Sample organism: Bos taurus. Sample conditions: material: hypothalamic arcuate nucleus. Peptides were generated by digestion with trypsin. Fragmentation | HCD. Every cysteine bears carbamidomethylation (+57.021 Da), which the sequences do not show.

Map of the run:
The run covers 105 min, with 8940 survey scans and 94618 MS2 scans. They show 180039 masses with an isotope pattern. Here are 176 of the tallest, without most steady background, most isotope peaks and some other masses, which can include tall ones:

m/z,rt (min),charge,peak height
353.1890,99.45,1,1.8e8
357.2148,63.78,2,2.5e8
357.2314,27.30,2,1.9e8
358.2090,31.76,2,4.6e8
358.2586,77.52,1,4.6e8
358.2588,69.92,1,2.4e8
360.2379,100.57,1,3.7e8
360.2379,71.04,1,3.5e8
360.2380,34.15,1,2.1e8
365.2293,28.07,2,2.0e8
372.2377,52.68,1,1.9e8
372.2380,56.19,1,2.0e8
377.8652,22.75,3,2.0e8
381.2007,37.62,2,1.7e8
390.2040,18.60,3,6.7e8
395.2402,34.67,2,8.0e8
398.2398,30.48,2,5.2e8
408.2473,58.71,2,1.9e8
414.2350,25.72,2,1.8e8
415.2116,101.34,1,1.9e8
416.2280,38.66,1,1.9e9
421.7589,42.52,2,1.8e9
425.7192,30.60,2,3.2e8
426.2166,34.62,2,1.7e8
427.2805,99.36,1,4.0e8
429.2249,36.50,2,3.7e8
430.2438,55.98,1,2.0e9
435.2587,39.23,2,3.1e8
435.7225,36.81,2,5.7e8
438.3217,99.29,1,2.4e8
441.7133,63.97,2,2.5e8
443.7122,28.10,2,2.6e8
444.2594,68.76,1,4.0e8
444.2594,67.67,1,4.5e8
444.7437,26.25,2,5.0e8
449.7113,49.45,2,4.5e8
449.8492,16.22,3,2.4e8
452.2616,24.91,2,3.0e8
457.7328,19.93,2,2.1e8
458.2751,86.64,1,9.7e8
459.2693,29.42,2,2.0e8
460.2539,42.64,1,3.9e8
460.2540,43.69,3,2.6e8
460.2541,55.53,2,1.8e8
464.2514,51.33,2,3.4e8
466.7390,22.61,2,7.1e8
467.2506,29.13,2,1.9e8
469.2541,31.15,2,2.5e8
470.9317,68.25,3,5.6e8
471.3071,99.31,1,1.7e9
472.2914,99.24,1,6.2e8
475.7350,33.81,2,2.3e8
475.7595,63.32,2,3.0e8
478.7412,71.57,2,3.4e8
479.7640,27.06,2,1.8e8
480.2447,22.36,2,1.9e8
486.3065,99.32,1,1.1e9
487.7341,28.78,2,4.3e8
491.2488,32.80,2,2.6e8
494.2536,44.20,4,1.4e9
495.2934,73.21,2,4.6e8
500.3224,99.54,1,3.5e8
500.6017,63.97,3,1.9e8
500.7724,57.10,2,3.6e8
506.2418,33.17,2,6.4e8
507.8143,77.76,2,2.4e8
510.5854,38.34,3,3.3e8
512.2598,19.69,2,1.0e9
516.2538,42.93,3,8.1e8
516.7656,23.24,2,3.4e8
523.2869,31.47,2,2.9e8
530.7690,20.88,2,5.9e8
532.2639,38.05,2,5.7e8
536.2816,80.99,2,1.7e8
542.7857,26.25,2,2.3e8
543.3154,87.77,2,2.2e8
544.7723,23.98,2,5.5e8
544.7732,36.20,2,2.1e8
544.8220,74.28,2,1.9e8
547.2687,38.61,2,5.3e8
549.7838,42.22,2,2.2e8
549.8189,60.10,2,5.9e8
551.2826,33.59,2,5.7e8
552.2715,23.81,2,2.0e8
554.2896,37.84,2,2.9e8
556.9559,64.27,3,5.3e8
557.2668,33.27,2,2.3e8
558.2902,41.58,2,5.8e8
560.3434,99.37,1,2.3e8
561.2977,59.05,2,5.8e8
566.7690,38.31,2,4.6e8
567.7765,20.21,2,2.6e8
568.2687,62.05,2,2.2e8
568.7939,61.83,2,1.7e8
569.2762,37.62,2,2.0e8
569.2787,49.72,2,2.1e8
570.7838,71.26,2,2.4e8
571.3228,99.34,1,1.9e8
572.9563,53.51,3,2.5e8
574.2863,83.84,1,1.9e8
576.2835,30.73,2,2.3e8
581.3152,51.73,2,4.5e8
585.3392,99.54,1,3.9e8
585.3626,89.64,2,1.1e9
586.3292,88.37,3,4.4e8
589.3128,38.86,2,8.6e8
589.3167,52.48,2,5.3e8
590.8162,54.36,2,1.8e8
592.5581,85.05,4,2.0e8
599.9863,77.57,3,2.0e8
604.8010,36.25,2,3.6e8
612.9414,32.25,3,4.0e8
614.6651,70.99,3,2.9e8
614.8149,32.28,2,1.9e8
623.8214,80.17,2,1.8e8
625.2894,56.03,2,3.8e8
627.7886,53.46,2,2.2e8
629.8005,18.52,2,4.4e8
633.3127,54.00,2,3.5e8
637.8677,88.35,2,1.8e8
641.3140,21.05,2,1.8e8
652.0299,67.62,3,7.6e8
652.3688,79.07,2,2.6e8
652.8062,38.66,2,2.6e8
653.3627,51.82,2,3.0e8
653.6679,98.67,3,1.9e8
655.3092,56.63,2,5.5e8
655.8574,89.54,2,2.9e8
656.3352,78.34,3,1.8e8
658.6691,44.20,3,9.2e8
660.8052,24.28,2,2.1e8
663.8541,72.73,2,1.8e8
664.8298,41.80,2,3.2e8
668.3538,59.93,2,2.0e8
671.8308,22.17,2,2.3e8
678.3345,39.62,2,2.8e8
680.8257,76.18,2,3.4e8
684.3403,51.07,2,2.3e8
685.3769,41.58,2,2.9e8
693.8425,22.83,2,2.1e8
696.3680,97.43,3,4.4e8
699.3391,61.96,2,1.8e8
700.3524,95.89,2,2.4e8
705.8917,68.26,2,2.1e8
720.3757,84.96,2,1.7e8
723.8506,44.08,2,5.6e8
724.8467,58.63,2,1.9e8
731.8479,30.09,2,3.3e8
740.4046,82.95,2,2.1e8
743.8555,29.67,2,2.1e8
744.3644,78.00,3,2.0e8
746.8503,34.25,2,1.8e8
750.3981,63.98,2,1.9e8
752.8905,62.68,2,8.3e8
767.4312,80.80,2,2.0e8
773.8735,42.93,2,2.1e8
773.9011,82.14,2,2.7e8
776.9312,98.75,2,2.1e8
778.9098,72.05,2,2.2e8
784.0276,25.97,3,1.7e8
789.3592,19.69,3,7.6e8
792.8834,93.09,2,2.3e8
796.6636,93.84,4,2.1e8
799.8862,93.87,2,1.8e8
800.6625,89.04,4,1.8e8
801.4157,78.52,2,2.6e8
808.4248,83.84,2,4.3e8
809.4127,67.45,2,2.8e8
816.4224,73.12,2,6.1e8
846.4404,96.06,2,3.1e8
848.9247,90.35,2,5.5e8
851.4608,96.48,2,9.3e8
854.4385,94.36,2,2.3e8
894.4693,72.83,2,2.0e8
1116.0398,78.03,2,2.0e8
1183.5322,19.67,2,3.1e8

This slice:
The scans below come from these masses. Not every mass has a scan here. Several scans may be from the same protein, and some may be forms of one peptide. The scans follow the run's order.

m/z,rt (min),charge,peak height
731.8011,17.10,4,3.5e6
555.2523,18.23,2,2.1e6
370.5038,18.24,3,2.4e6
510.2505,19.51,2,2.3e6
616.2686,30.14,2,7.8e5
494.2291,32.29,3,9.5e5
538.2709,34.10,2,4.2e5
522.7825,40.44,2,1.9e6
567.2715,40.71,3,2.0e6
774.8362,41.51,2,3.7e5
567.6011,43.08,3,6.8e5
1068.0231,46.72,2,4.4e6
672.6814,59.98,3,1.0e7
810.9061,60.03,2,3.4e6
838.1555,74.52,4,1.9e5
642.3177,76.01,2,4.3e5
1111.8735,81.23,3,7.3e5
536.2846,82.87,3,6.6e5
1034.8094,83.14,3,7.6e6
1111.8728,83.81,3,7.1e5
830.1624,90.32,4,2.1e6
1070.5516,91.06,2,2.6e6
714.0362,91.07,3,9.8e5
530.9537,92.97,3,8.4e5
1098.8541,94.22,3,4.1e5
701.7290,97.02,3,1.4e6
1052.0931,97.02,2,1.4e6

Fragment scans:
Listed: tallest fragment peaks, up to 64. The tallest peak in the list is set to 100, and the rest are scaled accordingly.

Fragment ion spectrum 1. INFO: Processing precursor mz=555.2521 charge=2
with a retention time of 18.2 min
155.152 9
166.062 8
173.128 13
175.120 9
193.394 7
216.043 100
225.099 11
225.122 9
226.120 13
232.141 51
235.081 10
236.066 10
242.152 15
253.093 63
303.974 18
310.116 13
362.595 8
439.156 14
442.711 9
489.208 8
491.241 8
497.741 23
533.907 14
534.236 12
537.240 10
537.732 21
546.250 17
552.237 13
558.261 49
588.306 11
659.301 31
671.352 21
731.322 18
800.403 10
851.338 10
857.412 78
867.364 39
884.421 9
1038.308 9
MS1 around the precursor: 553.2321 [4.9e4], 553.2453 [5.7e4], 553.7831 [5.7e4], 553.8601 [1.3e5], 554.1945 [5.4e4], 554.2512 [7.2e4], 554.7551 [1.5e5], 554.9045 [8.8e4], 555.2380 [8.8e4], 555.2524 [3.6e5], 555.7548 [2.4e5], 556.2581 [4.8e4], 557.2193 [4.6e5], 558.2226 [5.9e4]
Assignment: DHGELPNDGR
P(correct): 99%
Ions assigned:
175.120	y_1
232.141	y_2
558.261	y_5
671.352	y_6
800.403	y_7
857.412	y_8
497.741	y_9++
253.093	b_2
310.116	b_3
439.156	b_4
552.237	b_5
235.081	b_2-H2O
534.236	b_5-H2O
225.099	a_2
546.250	precursor-H2O++

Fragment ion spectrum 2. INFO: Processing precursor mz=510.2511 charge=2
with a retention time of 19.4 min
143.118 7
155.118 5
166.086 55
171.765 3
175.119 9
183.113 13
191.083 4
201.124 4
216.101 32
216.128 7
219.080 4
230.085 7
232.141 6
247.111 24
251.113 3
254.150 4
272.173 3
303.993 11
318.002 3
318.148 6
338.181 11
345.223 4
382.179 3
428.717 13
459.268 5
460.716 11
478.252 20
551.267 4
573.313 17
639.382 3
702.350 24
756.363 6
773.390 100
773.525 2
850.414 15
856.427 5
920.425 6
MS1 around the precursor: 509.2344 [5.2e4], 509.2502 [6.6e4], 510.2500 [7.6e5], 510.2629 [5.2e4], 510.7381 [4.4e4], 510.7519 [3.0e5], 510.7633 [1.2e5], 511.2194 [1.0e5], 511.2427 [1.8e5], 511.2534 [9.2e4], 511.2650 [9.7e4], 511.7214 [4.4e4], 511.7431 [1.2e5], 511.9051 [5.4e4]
Assignment: VM(ox)AENNLGR
P(correct): 99%
Ions assigned:
175.119	y_1
232.141	y_2
345.223	y_3
459.268	y_4
573.313	y_5
702.350	y_6
773.390	y_7
920.425	y_8
460.716	y_8++
247.111	b_2
318.148	b_3
756.363	y_7-NH3
856.427	y_8-CH4SO
428.717	y_8-CH4SO++
183.113	b_2-CH4SO
254.150	b_3-CH4SO
478.252	precursor-CH4SO++
191.083	internal M(ox)A-CO
219.080	internal M(ox)A

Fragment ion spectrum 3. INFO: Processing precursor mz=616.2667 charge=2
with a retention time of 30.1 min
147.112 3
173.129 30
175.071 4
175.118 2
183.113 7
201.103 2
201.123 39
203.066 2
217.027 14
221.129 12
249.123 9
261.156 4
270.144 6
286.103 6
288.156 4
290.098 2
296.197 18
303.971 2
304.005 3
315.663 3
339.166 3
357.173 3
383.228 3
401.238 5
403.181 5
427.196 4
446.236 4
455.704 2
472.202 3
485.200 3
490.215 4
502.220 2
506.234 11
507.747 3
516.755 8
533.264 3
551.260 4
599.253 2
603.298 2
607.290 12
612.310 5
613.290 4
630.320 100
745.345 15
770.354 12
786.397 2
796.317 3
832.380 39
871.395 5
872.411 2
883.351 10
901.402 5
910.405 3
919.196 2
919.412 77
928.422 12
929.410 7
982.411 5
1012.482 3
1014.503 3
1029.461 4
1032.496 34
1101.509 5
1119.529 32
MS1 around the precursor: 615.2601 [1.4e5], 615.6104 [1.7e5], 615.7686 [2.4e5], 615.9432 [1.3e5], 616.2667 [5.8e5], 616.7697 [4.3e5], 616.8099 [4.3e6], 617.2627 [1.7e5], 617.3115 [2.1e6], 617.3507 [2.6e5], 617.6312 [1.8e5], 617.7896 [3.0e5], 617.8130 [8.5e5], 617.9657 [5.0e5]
Assignment: unidentified

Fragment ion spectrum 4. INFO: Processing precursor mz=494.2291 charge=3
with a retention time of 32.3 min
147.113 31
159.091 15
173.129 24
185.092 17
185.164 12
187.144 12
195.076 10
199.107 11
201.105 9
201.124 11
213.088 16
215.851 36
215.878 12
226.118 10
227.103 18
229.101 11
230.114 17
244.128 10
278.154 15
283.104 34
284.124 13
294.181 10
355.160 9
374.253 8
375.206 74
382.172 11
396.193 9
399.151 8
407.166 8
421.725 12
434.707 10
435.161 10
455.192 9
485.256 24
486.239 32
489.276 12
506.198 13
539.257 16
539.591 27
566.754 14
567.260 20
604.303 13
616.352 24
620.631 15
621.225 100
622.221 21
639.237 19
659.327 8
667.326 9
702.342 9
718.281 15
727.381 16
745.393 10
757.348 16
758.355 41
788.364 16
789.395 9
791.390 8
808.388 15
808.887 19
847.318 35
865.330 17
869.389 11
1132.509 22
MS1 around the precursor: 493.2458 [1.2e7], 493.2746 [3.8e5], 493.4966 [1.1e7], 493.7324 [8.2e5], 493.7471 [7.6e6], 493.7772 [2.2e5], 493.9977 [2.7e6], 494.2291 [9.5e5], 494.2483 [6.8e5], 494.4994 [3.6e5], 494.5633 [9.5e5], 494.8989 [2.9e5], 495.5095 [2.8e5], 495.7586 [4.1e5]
Assignment: EDAHADPEIQPMK
P(correct): 99%
Ions assigned:
147.113	y_1
278.154	y_2
375.206	y_3
616.352	y_5
745.393	y_6
421.725	y_7++
639.237	b_6
865.330	b_8
485.256	y_4-H2O
486.239	y_4-NH3
727.381	y_6-H2O
435.161	b_4-H2O
506.198	b_5-H2O
621.225	b_6-H2O
718.281	b_7-H2O
847.318	b_8-H2O
284.124	internal ADP

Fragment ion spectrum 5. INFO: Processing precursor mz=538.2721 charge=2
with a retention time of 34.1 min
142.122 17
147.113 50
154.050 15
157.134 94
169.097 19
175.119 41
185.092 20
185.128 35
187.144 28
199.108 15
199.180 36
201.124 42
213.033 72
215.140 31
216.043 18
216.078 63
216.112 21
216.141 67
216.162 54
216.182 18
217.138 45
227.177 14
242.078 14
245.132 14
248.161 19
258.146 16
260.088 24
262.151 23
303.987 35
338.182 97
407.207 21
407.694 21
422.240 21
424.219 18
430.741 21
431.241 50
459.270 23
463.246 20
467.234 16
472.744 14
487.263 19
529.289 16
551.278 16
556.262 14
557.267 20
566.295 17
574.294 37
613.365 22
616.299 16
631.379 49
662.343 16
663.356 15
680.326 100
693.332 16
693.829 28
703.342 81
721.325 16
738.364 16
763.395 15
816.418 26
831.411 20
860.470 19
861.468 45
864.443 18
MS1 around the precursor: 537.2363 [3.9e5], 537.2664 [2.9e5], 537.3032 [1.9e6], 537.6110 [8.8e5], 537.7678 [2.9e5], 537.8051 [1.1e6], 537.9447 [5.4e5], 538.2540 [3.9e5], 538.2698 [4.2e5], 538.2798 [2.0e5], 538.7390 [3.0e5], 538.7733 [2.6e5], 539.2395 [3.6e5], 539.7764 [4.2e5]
Assignment: MLQHIDYR
P(correct): 99%
Ions assigned:
175.119	y_1
338.182	y_2
566.295	y_4
703.342	y_5
831.411	y_6
472.744	y_7++
245.132	b_2
738.364	b_6
407.207	y_6-H2O++
407.694	y_6-NH3++
721.325	b_6-NH3
217.138	a_2
Likely also present: DGSLEDGLNR (2+), giving b_3 260.088, y_4 459.270, y_5 574.294, y_7 816.418

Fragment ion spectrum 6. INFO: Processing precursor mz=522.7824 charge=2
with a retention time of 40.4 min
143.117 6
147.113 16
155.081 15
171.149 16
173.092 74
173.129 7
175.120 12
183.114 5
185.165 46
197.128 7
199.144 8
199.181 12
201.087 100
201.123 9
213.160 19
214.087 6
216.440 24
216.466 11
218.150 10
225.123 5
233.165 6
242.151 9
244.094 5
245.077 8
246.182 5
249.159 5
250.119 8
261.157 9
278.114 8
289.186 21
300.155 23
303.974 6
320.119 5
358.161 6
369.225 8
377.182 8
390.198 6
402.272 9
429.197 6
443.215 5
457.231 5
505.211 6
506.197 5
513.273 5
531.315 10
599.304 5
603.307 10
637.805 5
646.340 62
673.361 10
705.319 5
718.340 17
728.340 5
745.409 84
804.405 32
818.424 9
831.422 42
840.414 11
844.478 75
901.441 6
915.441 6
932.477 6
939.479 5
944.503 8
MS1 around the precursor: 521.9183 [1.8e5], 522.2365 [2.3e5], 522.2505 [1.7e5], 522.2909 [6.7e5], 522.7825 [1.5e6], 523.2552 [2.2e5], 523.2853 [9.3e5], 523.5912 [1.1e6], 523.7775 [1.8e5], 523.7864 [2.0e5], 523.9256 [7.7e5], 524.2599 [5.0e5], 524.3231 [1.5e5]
Assignment: AEVVDEIAAK
P(correct): 99%
Ions assigned:
147.113	y_1
218.150	y_2
289.186	y_3
402.272	y_4
531.315	y_5
646.340	y_6
745.409	y_7
844.478	y_8
201.087	b_2
300.155	b_3
201.123	y_2-NH3
173.092	a_2
171.149	internal VV-CO
199.144	internal VV
245.077	internal DE
358.161	internal DEI
429.197	internal DEIA
443.215	internal EVVD
457.231	internal VDEI

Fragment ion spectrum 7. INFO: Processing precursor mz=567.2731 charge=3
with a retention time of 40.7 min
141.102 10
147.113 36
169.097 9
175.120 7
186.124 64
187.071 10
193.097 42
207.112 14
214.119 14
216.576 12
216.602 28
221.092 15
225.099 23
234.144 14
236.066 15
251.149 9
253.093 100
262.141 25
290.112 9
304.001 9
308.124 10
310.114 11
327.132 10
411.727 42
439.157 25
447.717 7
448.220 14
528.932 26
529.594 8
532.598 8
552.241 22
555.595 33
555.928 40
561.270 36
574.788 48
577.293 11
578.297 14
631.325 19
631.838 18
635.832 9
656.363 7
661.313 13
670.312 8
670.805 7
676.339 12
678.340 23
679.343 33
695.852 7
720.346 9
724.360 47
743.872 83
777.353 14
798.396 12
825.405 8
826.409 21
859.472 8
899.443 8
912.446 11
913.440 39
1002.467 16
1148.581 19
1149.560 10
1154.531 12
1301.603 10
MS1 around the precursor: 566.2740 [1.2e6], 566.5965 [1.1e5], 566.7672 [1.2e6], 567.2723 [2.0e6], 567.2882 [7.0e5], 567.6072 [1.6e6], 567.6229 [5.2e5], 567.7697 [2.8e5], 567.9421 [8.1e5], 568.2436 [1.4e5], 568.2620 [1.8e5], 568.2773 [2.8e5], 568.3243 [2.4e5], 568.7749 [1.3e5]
Compared with scan 1, the neutral mass is about 590.31 Da heavier. The peaks in common include scan 1's b_2, b_3, b_4 and b_5.
Assignment: DHGELPNDGRFTVDK
P(correct): 99%
Ions assigned:
147.113	y_1
262.141	y_2
411.727	y_7++
574.788	y_10++
631.325	y_11++
695.852	y_12++
724.360	y_13++
528.932	y_14+++
253.093	b_2
310.114	b_3
439.157	b_4
552.241	b_5
777.353	b_14++
225.099	a_2
561.270	precursor-H2O+++
327.132	internal PND
Likely also present: GYSFTTTAER (2+), giving y_1 175.120, b_2 221.092, b_3 308.124, y_5 577.293, y_6 678.340, y_7 825.405, y_8 912.446

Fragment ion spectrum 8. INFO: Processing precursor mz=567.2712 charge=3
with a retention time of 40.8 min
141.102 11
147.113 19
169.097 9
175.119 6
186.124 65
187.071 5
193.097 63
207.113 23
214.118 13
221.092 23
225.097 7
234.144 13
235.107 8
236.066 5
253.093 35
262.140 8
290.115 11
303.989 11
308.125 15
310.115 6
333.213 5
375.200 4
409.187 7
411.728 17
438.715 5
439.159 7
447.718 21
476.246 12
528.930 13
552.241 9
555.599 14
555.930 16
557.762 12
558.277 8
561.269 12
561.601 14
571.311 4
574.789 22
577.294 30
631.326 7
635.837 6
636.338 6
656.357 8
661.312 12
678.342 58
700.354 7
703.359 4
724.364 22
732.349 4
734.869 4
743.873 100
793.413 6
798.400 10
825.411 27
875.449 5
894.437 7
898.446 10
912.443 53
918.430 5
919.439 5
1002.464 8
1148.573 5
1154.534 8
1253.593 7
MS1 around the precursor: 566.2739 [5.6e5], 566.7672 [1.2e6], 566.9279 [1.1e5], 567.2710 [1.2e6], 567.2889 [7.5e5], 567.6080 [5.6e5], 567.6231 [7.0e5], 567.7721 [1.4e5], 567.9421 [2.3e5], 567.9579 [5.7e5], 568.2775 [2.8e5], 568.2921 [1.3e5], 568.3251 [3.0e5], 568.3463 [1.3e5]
Same precursor as scan 7 and at about the same time. Shared peaks include scan 7's b_5, y_1, y_2, y_7++, y_10++, y_11++, y_13++ and y_14+++.
Assignment: DHGELPNDGRFTVDK
P(correct): 99%
Ions assigned:
147.113	y_1
262.140	y_2
411.728	y_7++
1148.573	y_10
574.789	y_10++
631.326	y_11++
724.364	y_13++
528.930	y_14+++
253.093	b_2
310.115	b_3
439.159	b_4
552.241	b_5
225.097	a_2
561.269	precursor-H2O+++
561.601	precursor-NH3+++
Likely also present: GYSFTTTAER (2+), giving y_1 175.119, b_2 221.092, b_3 308.125, y_3 375.200, y_4 476.246, y_5 577.294, y_6 678.342, y_7 825.411, y_8 912.443

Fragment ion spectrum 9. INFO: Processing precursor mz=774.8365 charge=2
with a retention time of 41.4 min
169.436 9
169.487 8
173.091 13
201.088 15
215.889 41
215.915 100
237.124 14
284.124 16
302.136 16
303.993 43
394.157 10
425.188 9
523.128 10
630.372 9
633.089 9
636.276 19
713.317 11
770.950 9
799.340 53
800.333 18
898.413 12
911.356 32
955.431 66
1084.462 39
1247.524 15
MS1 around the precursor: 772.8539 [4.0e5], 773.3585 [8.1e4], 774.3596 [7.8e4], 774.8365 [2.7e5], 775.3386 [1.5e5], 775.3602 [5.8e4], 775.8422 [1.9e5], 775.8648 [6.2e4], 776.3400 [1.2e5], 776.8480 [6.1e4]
Assignment: AETYEGVYQ(deam)CTAR
P(correct): 95%
Ions assigned:
636.276	y_5
799.340	y_6
898.413	y_7
955.431	y_8
1084.462	y_9
1247.524	y_10
201.088	b_2
302.136	b_3
284.124	b_3-H2O
173.091	a_2

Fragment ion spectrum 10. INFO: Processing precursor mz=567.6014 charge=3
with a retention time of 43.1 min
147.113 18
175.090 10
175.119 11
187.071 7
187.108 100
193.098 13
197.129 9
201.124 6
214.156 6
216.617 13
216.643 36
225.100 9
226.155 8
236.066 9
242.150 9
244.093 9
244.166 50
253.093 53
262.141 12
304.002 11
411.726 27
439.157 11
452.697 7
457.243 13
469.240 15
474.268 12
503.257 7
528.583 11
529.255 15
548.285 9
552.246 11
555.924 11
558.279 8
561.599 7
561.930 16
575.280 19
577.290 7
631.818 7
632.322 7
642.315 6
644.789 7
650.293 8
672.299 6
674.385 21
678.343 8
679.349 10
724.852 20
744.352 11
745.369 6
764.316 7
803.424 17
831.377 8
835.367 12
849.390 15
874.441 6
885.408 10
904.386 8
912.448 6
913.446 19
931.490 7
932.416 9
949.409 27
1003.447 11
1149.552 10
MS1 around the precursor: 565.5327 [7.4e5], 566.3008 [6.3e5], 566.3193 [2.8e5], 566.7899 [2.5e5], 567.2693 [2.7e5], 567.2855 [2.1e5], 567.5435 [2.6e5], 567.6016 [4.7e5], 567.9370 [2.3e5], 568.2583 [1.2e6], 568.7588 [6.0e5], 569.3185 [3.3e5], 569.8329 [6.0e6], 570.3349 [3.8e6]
Against scan 7, this peptide measures about 0.98 Da heavier. The peaks in common include that scan's b_2, b_4, b_5, y_1, y_2 and y_7++. Shifted by that mass, divided by the ion's charge: scan 7's y_10++ to 575.280, y_11++ to 631.818, y_13++ to 724.852, y_14+++ to 529.255.
Assignment: DHGELPN(deam)DGRFTVDK
P(correct): 98%
Ions assigned:
147.113	y_1
262.141	y_2
411.726	y_7++
469.240	y_8++
1149.552	y_10
575.280	y_10++
631.818	y_11++
724.852	y_13++
529.255	y_14+++
253.093	b_2
439.157	b_4
552.246	b_5
764.316	b_7
225.100	a_2
561.599	precursor-H2O+++
561.930	precursor-NH3+++
632.322	y_11++ isotope

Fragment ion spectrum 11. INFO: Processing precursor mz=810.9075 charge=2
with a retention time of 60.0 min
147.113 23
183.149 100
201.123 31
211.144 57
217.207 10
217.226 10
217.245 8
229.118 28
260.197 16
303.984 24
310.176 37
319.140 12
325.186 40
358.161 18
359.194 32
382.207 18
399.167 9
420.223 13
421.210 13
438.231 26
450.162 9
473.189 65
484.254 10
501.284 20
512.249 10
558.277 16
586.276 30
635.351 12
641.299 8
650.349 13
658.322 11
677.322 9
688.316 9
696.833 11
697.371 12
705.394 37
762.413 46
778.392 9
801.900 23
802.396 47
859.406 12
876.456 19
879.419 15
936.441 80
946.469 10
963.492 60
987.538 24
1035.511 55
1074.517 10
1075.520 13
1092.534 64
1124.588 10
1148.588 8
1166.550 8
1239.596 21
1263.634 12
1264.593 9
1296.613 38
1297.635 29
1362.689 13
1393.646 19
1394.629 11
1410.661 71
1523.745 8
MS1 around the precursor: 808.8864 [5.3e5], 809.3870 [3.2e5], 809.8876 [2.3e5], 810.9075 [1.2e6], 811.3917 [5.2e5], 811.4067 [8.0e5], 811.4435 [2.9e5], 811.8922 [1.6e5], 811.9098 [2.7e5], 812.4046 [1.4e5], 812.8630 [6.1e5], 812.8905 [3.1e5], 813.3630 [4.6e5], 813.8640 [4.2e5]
Assignment: PLNGFESNGPGLQYK
P(correct): 99%
Ions assigned:
147.113	y_1
310.176	y_2
438.231	y_3
705.394	y_6
762.413	y_7
876.456	y_8
963.492	y_9
1092.534	y_10
1239.596	y_11
1296.613	y_12
1410.661	y_13
1523.745	y_14
211.144	b_2
325.186	b_3
382.207	b_4
658.322	b_6
859.406	b_8
420.223	y_3-H2O
421.210	y_3-NH3
946.469	y_9-NH3
1074.517	y_10-H2O
1075.520	y_10-NH3
1393.646	y_13-NH3
696.833	y_13-H2O++
512.249	b_5-NH3
641.299	b_6-NH3
1166.550	b_12-NH3
183.149	a_2
801.900	precursor-H2O++
802.396	precursor-NH3++
319.140	internal NGF

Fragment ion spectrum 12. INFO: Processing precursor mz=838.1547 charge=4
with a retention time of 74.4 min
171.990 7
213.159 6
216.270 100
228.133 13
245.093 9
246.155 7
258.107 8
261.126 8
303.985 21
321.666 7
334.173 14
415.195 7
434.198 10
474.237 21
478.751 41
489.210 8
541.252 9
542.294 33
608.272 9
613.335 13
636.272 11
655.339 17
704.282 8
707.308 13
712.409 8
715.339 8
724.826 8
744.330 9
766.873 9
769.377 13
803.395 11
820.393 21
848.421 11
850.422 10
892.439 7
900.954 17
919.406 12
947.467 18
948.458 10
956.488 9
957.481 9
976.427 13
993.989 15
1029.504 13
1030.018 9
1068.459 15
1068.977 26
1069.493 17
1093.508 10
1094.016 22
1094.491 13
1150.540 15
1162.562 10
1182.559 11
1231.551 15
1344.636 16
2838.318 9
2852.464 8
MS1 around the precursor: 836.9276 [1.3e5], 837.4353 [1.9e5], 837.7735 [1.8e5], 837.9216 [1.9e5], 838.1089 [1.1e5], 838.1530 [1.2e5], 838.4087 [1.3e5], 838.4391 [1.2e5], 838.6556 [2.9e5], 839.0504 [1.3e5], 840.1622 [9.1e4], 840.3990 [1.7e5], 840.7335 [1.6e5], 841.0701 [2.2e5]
Assignment: VQALNDAGFAPEPAAVM(ox)GHSGEDLPM(ox)VAPGNVR
P(correct): 60%
Ions assigned:
542.294	y_5
613.335	y_6
712.409	y_7
956.488	y_9
478.751	y_9++
228.133	b_2
769.377	b_8
976.427	y_19-NH3++

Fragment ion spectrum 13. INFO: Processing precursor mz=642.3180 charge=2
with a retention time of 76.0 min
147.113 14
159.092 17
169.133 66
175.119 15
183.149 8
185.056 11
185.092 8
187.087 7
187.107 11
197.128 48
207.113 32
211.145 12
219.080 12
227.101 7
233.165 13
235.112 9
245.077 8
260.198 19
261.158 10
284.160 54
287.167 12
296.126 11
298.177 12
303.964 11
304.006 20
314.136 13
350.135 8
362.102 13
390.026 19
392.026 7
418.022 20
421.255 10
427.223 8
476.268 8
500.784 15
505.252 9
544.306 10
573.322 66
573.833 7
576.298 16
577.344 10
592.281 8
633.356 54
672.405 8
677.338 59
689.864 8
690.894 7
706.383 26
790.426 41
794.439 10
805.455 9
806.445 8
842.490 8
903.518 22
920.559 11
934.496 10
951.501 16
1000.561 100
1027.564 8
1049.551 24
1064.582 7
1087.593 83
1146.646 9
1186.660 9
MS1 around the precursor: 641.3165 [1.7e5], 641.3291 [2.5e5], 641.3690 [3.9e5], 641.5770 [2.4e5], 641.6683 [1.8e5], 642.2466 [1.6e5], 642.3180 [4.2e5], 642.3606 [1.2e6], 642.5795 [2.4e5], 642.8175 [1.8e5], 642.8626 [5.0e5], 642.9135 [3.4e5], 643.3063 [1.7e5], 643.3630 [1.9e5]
Assignment: SFDEVEGVFVR
P(correct): 90%
Ions assigned:
175.119	y_1
421.255	y_3
577.344	y_5
706.383	y_6
805.455	y_7
934.496	y_8
350.135	b_3
207.113	a_2

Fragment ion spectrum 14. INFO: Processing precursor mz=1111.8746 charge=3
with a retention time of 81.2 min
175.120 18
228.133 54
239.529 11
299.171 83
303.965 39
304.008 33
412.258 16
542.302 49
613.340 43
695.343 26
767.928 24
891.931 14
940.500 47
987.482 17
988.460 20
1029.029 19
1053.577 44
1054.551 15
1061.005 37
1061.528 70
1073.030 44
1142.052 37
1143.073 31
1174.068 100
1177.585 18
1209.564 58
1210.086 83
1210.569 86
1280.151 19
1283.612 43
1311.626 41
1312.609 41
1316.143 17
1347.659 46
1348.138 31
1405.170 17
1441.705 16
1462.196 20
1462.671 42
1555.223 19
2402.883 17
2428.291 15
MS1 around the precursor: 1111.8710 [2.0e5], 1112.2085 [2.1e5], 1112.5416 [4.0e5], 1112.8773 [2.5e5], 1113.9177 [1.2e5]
Assignment: VQALNDAGFAPEPAAVM(ox)GHSGEDLPMVAPGNVR
P(correct): 90%
Ions assigned:
175.120	y_1
542.302	y_5
613.340	y_6
940.500	y_9
1053.577	y_10
1441.705	y_14
891.931	y_17++
1061.005	y_21++
1174.068	y_23++
1209.564	y_24++
228.133	b_2
299.171	b_3
412.258	b_4
987.482	b_10
1311.626	b_26++
1142.052	y_23-CH4SO++
1177.585	y_24-CH4SO++
695.343	b_7-NH3

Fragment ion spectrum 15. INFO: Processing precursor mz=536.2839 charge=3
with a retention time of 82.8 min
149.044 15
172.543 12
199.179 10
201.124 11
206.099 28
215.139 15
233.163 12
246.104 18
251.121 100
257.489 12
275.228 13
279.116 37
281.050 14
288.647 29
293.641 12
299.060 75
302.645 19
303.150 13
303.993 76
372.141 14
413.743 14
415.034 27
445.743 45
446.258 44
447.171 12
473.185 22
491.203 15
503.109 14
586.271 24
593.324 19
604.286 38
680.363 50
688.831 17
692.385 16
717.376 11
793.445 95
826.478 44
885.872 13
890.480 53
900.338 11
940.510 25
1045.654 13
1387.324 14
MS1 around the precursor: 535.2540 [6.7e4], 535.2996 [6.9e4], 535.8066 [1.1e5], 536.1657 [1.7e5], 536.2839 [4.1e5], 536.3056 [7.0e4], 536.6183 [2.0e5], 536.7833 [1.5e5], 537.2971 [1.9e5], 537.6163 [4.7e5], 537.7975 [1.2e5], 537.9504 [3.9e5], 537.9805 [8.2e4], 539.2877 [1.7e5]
Assignment: HDHTLIPTVM(ox)WLK
P(correct): 90%
Ions assigned:
692.385	y_5
890.480	y_7
445.743	y_7++
491.203	b_4
246.104	b_4++
604.286	b_5
302.645	b_5++
717.376	b_6
288.647	y_4-NH3++
826.478	y_7-CH4SO
413.743	y_7-CH4SO++
372.141	b_3-H2O
473.185	b_4-H2O
586.271	b_5-H2O
293.641	b_5-H2O++

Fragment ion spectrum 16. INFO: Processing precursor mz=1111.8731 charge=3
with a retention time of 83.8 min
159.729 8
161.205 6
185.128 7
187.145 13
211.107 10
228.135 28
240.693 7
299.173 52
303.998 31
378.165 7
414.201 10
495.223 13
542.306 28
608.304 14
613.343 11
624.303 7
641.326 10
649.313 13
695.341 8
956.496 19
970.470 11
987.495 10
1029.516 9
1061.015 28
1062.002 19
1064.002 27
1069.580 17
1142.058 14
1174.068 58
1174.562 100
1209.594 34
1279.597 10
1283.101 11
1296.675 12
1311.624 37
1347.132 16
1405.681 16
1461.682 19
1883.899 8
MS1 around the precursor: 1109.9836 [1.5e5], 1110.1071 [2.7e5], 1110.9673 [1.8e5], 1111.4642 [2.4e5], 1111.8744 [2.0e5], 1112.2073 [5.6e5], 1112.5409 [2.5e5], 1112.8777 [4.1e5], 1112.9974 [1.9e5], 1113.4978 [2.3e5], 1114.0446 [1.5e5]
The same precursor as scan 14, but 3 min later. A modification may sit on another residue here, which would move the fragments between the two sites. The peaks in common include that scan's b_2, b_3, b_10, b_26++, y_5, y_6, y_21++ and y_23++.
Assignment: VQALNDAGFAPEPAAVMGHSGEDLPM(ox)VAPGNVR
P(correct): 90%
Ions assigned:
542.306	y_5
613.343	y_6
956.496	y_9
1069.580	y_10
1061.015	y_21++
1174.068	y_23++
1209.594	y_24++
1283.101	y_25++
1347.132	y_27++
1461.682	y_29++
228.135	b_2
299.173	b_3
641.326	b_6
987.495	b_10
1311.624	b_26++
1142.058	y_23-CH4SO++
211.107	b_2-NH3
624.303	b_6-NH3
695.341	b_7-NH3
970.470	b_10-NH3
185.128	internal AL
414.201	internal ALND
1174.562	y_23++ isotope

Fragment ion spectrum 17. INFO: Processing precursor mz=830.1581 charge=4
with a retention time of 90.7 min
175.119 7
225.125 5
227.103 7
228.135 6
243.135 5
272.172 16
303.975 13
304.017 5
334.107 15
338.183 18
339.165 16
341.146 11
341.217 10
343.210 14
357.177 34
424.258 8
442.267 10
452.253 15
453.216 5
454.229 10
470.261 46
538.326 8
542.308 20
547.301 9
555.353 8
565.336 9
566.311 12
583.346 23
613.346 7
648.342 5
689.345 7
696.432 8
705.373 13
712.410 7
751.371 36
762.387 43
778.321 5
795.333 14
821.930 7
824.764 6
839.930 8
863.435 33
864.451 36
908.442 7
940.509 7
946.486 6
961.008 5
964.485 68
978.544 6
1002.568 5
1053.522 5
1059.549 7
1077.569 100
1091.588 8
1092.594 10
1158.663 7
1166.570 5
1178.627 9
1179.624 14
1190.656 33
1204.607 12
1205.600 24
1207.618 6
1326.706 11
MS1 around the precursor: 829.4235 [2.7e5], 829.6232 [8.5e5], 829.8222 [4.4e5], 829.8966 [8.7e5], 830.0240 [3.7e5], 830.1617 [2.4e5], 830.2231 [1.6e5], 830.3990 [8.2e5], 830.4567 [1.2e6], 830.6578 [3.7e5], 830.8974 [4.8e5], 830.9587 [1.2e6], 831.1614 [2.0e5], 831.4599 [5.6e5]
Compared with scan 16, the neutral mass is about 15.99 Da lighter. Recurring here: that scan's b_2, y_5 and y_6. Moved by the same mass: scan 16's y_9 to 940.509.
Assignment: VQALNDAGFAPEPAAVMGHSGEDLPMVAPGNVR
P(correct): 60%
Ions assigned:
175.119	y_1
542.308	y_5
613.346	y_6
712.410	y_7
940.509	y_9
228.135	b_2
751.371	b_8-H2O
Likely also present: DAM(ox)FSNLIGQLDYR (2+), giving b_3 334.107, y_2 338.183, b_7 795.333, y_9 1091.588, y_10 1178.627

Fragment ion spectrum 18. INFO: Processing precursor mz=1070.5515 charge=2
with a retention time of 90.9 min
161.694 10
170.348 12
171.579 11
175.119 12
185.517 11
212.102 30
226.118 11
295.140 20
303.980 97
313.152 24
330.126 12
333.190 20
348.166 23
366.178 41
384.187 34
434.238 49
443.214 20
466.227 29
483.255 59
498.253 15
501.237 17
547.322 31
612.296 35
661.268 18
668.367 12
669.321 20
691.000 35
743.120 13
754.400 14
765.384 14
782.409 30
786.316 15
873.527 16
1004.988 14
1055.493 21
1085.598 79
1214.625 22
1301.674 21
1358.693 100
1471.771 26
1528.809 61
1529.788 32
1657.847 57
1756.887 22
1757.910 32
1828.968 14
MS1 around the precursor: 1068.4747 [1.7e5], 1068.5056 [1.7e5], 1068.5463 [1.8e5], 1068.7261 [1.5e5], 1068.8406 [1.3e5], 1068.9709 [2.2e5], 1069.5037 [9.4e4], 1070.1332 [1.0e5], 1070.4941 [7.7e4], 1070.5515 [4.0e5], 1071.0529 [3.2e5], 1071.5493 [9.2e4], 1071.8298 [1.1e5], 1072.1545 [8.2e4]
Assignment: NPTAVEGLGSEPDNLVITWK
P(correct): 99%
Ions assigned:
333.190	y_2
434.238	y_3
547.322	y_4
873.527	y_7
1085.598	y_9
1214.625	y_10
1301.674	y_11
1358.693	y_12
1471.771	y_13
1528.809	y_14
1657.847	y_15
1756.887	y_16
212.102	b_2
313.152	b_3
384.187	b_4
483.255	b_5
612.296	b_6
669.321	b_7
782.409	b_8
1055.493	b_11
295.140	b_3-H2O
366.178	b_4-H2O
466.227	b_5-NH3
765.384	b_8-NH3
498.253	internal PTAVE

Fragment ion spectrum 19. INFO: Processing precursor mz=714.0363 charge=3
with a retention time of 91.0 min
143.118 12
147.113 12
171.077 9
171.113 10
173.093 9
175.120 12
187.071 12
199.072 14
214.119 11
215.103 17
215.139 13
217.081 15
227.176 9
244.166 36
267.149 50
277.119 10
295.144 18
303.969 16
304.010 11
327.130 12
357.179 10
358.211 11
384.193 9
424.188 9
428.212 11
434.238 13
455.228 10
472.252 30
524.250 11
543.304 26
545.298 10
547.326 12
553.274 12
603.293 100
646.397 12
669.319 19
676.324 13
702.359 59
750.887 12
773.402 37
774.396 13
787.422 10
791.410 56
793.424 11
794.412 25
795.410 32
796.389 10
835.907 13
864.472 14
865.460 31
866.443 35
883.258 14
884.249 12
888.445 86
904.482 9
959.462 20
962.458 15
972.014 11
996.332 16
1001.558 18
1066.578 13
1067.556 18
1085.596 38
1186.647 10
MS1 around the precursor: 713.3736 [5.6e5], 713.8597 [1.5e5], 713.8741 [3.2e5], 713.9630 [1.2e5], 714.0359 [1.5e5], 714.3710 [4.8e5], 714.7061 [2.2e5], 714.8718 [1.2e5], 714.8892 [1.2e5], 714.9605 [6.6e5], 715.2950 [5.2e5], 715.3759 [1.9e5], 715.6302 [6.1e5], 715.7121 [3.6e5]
The same neutral mass as scan 18, at another charge and at about the same time. The peaks in common include scan 18's b_4, b_7, y_3, y_4 and y_9.
Assignment: NPTAVEGLGSEPDNLVITWK
P(correct): 90%
Ions assigned:
147.113	y_1
434.238	y_3
547.326	y_4
646.397	y_5
1085.596	y_9
543.304	y_9++
384.193	b_4
669.319	b_7
295.144	b_3-H2O

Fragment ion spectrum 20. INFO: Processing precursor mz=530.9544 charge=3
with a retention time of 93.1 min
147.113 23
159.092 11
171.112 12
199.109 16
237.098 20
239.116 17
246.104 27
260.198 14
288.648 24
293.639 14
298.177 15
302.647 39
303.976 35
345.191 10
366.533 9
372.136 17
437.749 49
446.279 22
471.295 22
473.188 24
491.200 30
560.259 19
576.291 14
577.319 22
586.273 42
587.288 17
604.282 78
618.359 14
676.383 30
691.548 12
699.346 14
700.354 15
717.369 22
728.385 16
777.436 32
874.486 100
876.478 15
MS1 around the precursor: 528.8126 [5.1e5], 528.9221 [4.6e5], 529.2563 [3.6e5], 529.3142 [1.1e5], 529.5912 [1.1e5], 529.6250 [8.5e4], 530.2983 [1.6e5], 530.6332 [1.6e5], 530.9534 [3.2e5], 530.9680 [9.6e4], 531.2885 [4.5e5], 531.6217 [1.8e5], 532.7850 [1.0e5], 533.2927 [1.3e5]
Compared with scan 15, the neutral mass is about 15.99 Da lighter. Shared peaks include scan 15's b_4, b_4++, b_5, b_5++ and b_6. Shifted by that mass, divided by the ion's charge: that scan's y_5 to 676.383, y_7 to 874.486, y_7++ to 437.749.
Assignment: HDHTLIPTVMWLK
P(correct): 99%
Ions assigned:
147.113	y_1
260.198	y_2
446.279	y_3
577.319	y_4
676.383	y_5
777.436	y_6
874.486	y_7
437.749	y_7++
491.200	b_4
246.104	b_4++
604.282	b_5
302.647	b_5++
717.369	b_6
473.188	b_4-H2O
237.098	b_4-H2O++
586.273	b_5-H2O
293.639	b_5-H2O++
576.291	a_5
171.112	internal PT-CO
199.109	internal PT
239.116	internal HT
298.177	internal PTV
728.385	internal PTVMWL
159.092	immonium W

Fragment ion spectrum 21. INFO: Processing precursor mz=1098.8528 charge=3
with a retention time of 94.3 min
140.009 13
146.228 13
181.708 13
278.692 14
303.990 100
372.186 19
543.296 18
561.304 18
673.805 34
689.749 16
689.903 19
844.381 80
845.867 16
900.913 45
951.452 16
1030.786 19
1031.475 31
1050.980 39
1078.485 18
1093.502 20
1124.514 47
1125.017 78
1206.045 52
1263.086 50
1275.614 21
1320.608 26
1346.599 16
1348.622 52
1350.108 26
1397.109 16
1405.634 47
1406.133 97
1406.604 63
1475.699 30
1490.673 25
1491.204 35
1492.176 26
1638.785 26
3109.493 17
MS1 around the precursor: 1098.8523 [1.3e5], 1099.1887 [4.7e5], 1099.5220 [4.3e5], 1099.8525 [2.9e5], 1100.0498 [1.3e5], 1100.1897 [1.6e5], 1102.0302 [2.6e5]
Assignment: VSQGLNGDLYFSNVLPEDTREDYICYAR
P(correct): 90%
Ions assigned:
1346.599	y_10
673.805	y_10++
844.381	y_13++
900.913	y_14++
1050.980	y_17++
1124.514	y_18++
1206.045	y_19++
1348.622	y_22++
1405.634	y_23++
1490.673	y_25++
372.186	b_4
1397.109	y_23-NH3++
1125.017	y_18++ isotope
1406.133	y_23++ isotope

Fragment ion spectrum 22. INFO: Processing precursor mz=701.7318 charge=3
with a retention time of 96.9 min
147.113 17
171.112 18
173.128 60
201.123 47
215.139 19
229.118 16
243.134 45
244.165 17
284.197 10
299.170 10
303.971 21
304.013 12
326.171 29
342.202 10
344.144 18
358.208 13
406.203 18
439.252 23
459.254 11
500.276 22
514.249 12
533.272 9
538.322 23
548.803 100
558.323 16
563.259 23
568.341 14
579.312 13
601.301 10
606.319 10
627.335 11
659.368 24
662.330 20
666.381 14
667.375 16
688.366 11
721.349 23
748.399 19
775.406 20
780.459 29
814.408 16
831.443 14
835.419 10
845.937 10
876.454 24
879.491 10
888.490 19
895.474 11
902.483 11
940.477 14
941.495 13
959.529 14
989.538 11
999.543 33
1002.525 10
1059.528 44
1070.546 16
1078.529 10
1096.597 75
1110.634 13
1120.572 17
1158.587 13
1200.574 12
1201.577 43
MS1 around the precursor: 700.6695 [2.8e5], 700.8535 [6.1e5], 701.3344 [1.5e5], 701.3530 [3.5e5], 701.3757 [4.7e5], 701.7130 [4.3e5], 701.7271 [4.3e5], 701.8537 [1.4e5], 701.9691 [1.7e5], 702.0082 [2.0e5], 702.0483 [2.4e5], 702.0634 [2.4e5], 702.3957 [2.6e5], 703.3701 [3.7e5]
Assignment: LEVPLDLVQPPTITQQSPK
P(correct): 99%
Ions assigned:
147.113	y_1
244.165	y_2
459.254	y_4
688.366	y_6
902.483	y_8
999.543	y_9
500.276	y_9++
1096.597	y_10
548.803	y_10++
243.134	b_2
342.202	b_3
439.252	b_4
667.375	b_6
780.459	b_7
215.139	a_2
326.171	internal EVP
538.322	internal PLDLV
666.381	internal PLDLVQ

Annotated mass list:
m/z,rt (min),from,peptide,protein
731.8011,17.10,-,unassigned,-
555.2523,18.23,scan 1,DHGELPNDGR,NRCAM
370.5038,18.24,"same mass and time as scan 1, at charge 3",DHGELPNDGR,NRCAM
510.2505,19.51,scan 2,VM(ox)AENNLGR,NRCAM
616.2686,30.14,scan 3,unassigned,-
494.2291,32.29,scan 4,EDAHADPEIQPMK,NRCAM
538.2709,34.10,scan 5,MLQHIDYR,SNRPB (or a close relative)
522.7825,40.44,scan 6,AEVVDEIAAK,NPLOC4
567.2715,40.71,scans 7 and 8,DHGELPNDGRFTVDK,NRCAM
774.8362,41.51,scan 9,AETYEGVYQ(deam)CTAR,NRCAM
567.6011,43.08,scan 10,DHGELPN(deam)DGRFTVDK,NRCAM
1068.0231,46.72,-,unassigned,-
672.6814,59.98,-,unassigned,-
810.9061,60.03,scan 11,PLNGFESNGPGLQYK,NRCAM
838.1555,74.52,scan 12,VQALNDAGFAPEPAAVM(ox)GHSGEDLPM(ox)VAPGNVR (uncertain),"NRCAM, if the peptide is right"
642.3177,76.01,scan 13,SFDEVEGVFVR,GIGYF2
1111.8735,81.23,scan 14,VQALNDAGFAPEPAAVM(ox)GHSGEDLPMVAPGNVR,NRCAM
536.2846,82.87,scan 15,HDHTLIPTVM(ox)WLK,NRCAM
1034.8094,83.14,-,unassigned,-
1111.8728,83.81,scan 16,VQALNDAGFAPEPAAVMGHSGEDLPM(ox)VAPGNVR,NRCAM
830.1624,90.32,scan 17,VQALNDAGFAPEPAAVMGHSGEDLPMVAPGNVR (uncertain),"NRCAM, if the peptide is right"
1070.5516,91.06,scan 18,NPTAVEGLGSEPDNLVITWK,NRCAM
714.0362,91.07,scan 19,NPTAVEGLGSEPDNLVITWK,NRCAM
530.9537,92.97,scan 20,HDHTLIPTVMWLK,NRCAM
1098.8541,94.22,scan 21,VSQGLNGDLYFSNVLPEDTREDYICYAR,NRCAM
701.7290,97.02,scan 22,LEVPLDLVQPPTITQQSPK,NRCAM
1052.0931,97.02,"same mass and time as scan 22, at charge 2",LEVPLDLVQPPTITQQSPK,NRCAM

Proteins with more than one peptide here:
- Scans 1, 2, 4, 7, 8, 9, 10, 11, 14, 15, 16, 18, 19, 20, 21 and 22: 11 peptides of Neuronal cell adhesion molecule (NRCAM, A0A3Q1M3L7). These scans cover residues 30-48, 108-120, 188-215, 565-592, 705-713, 733-767, 805-837 and 1095-1107 of its 1195 residues. Scans 12 and 17 may belong here too.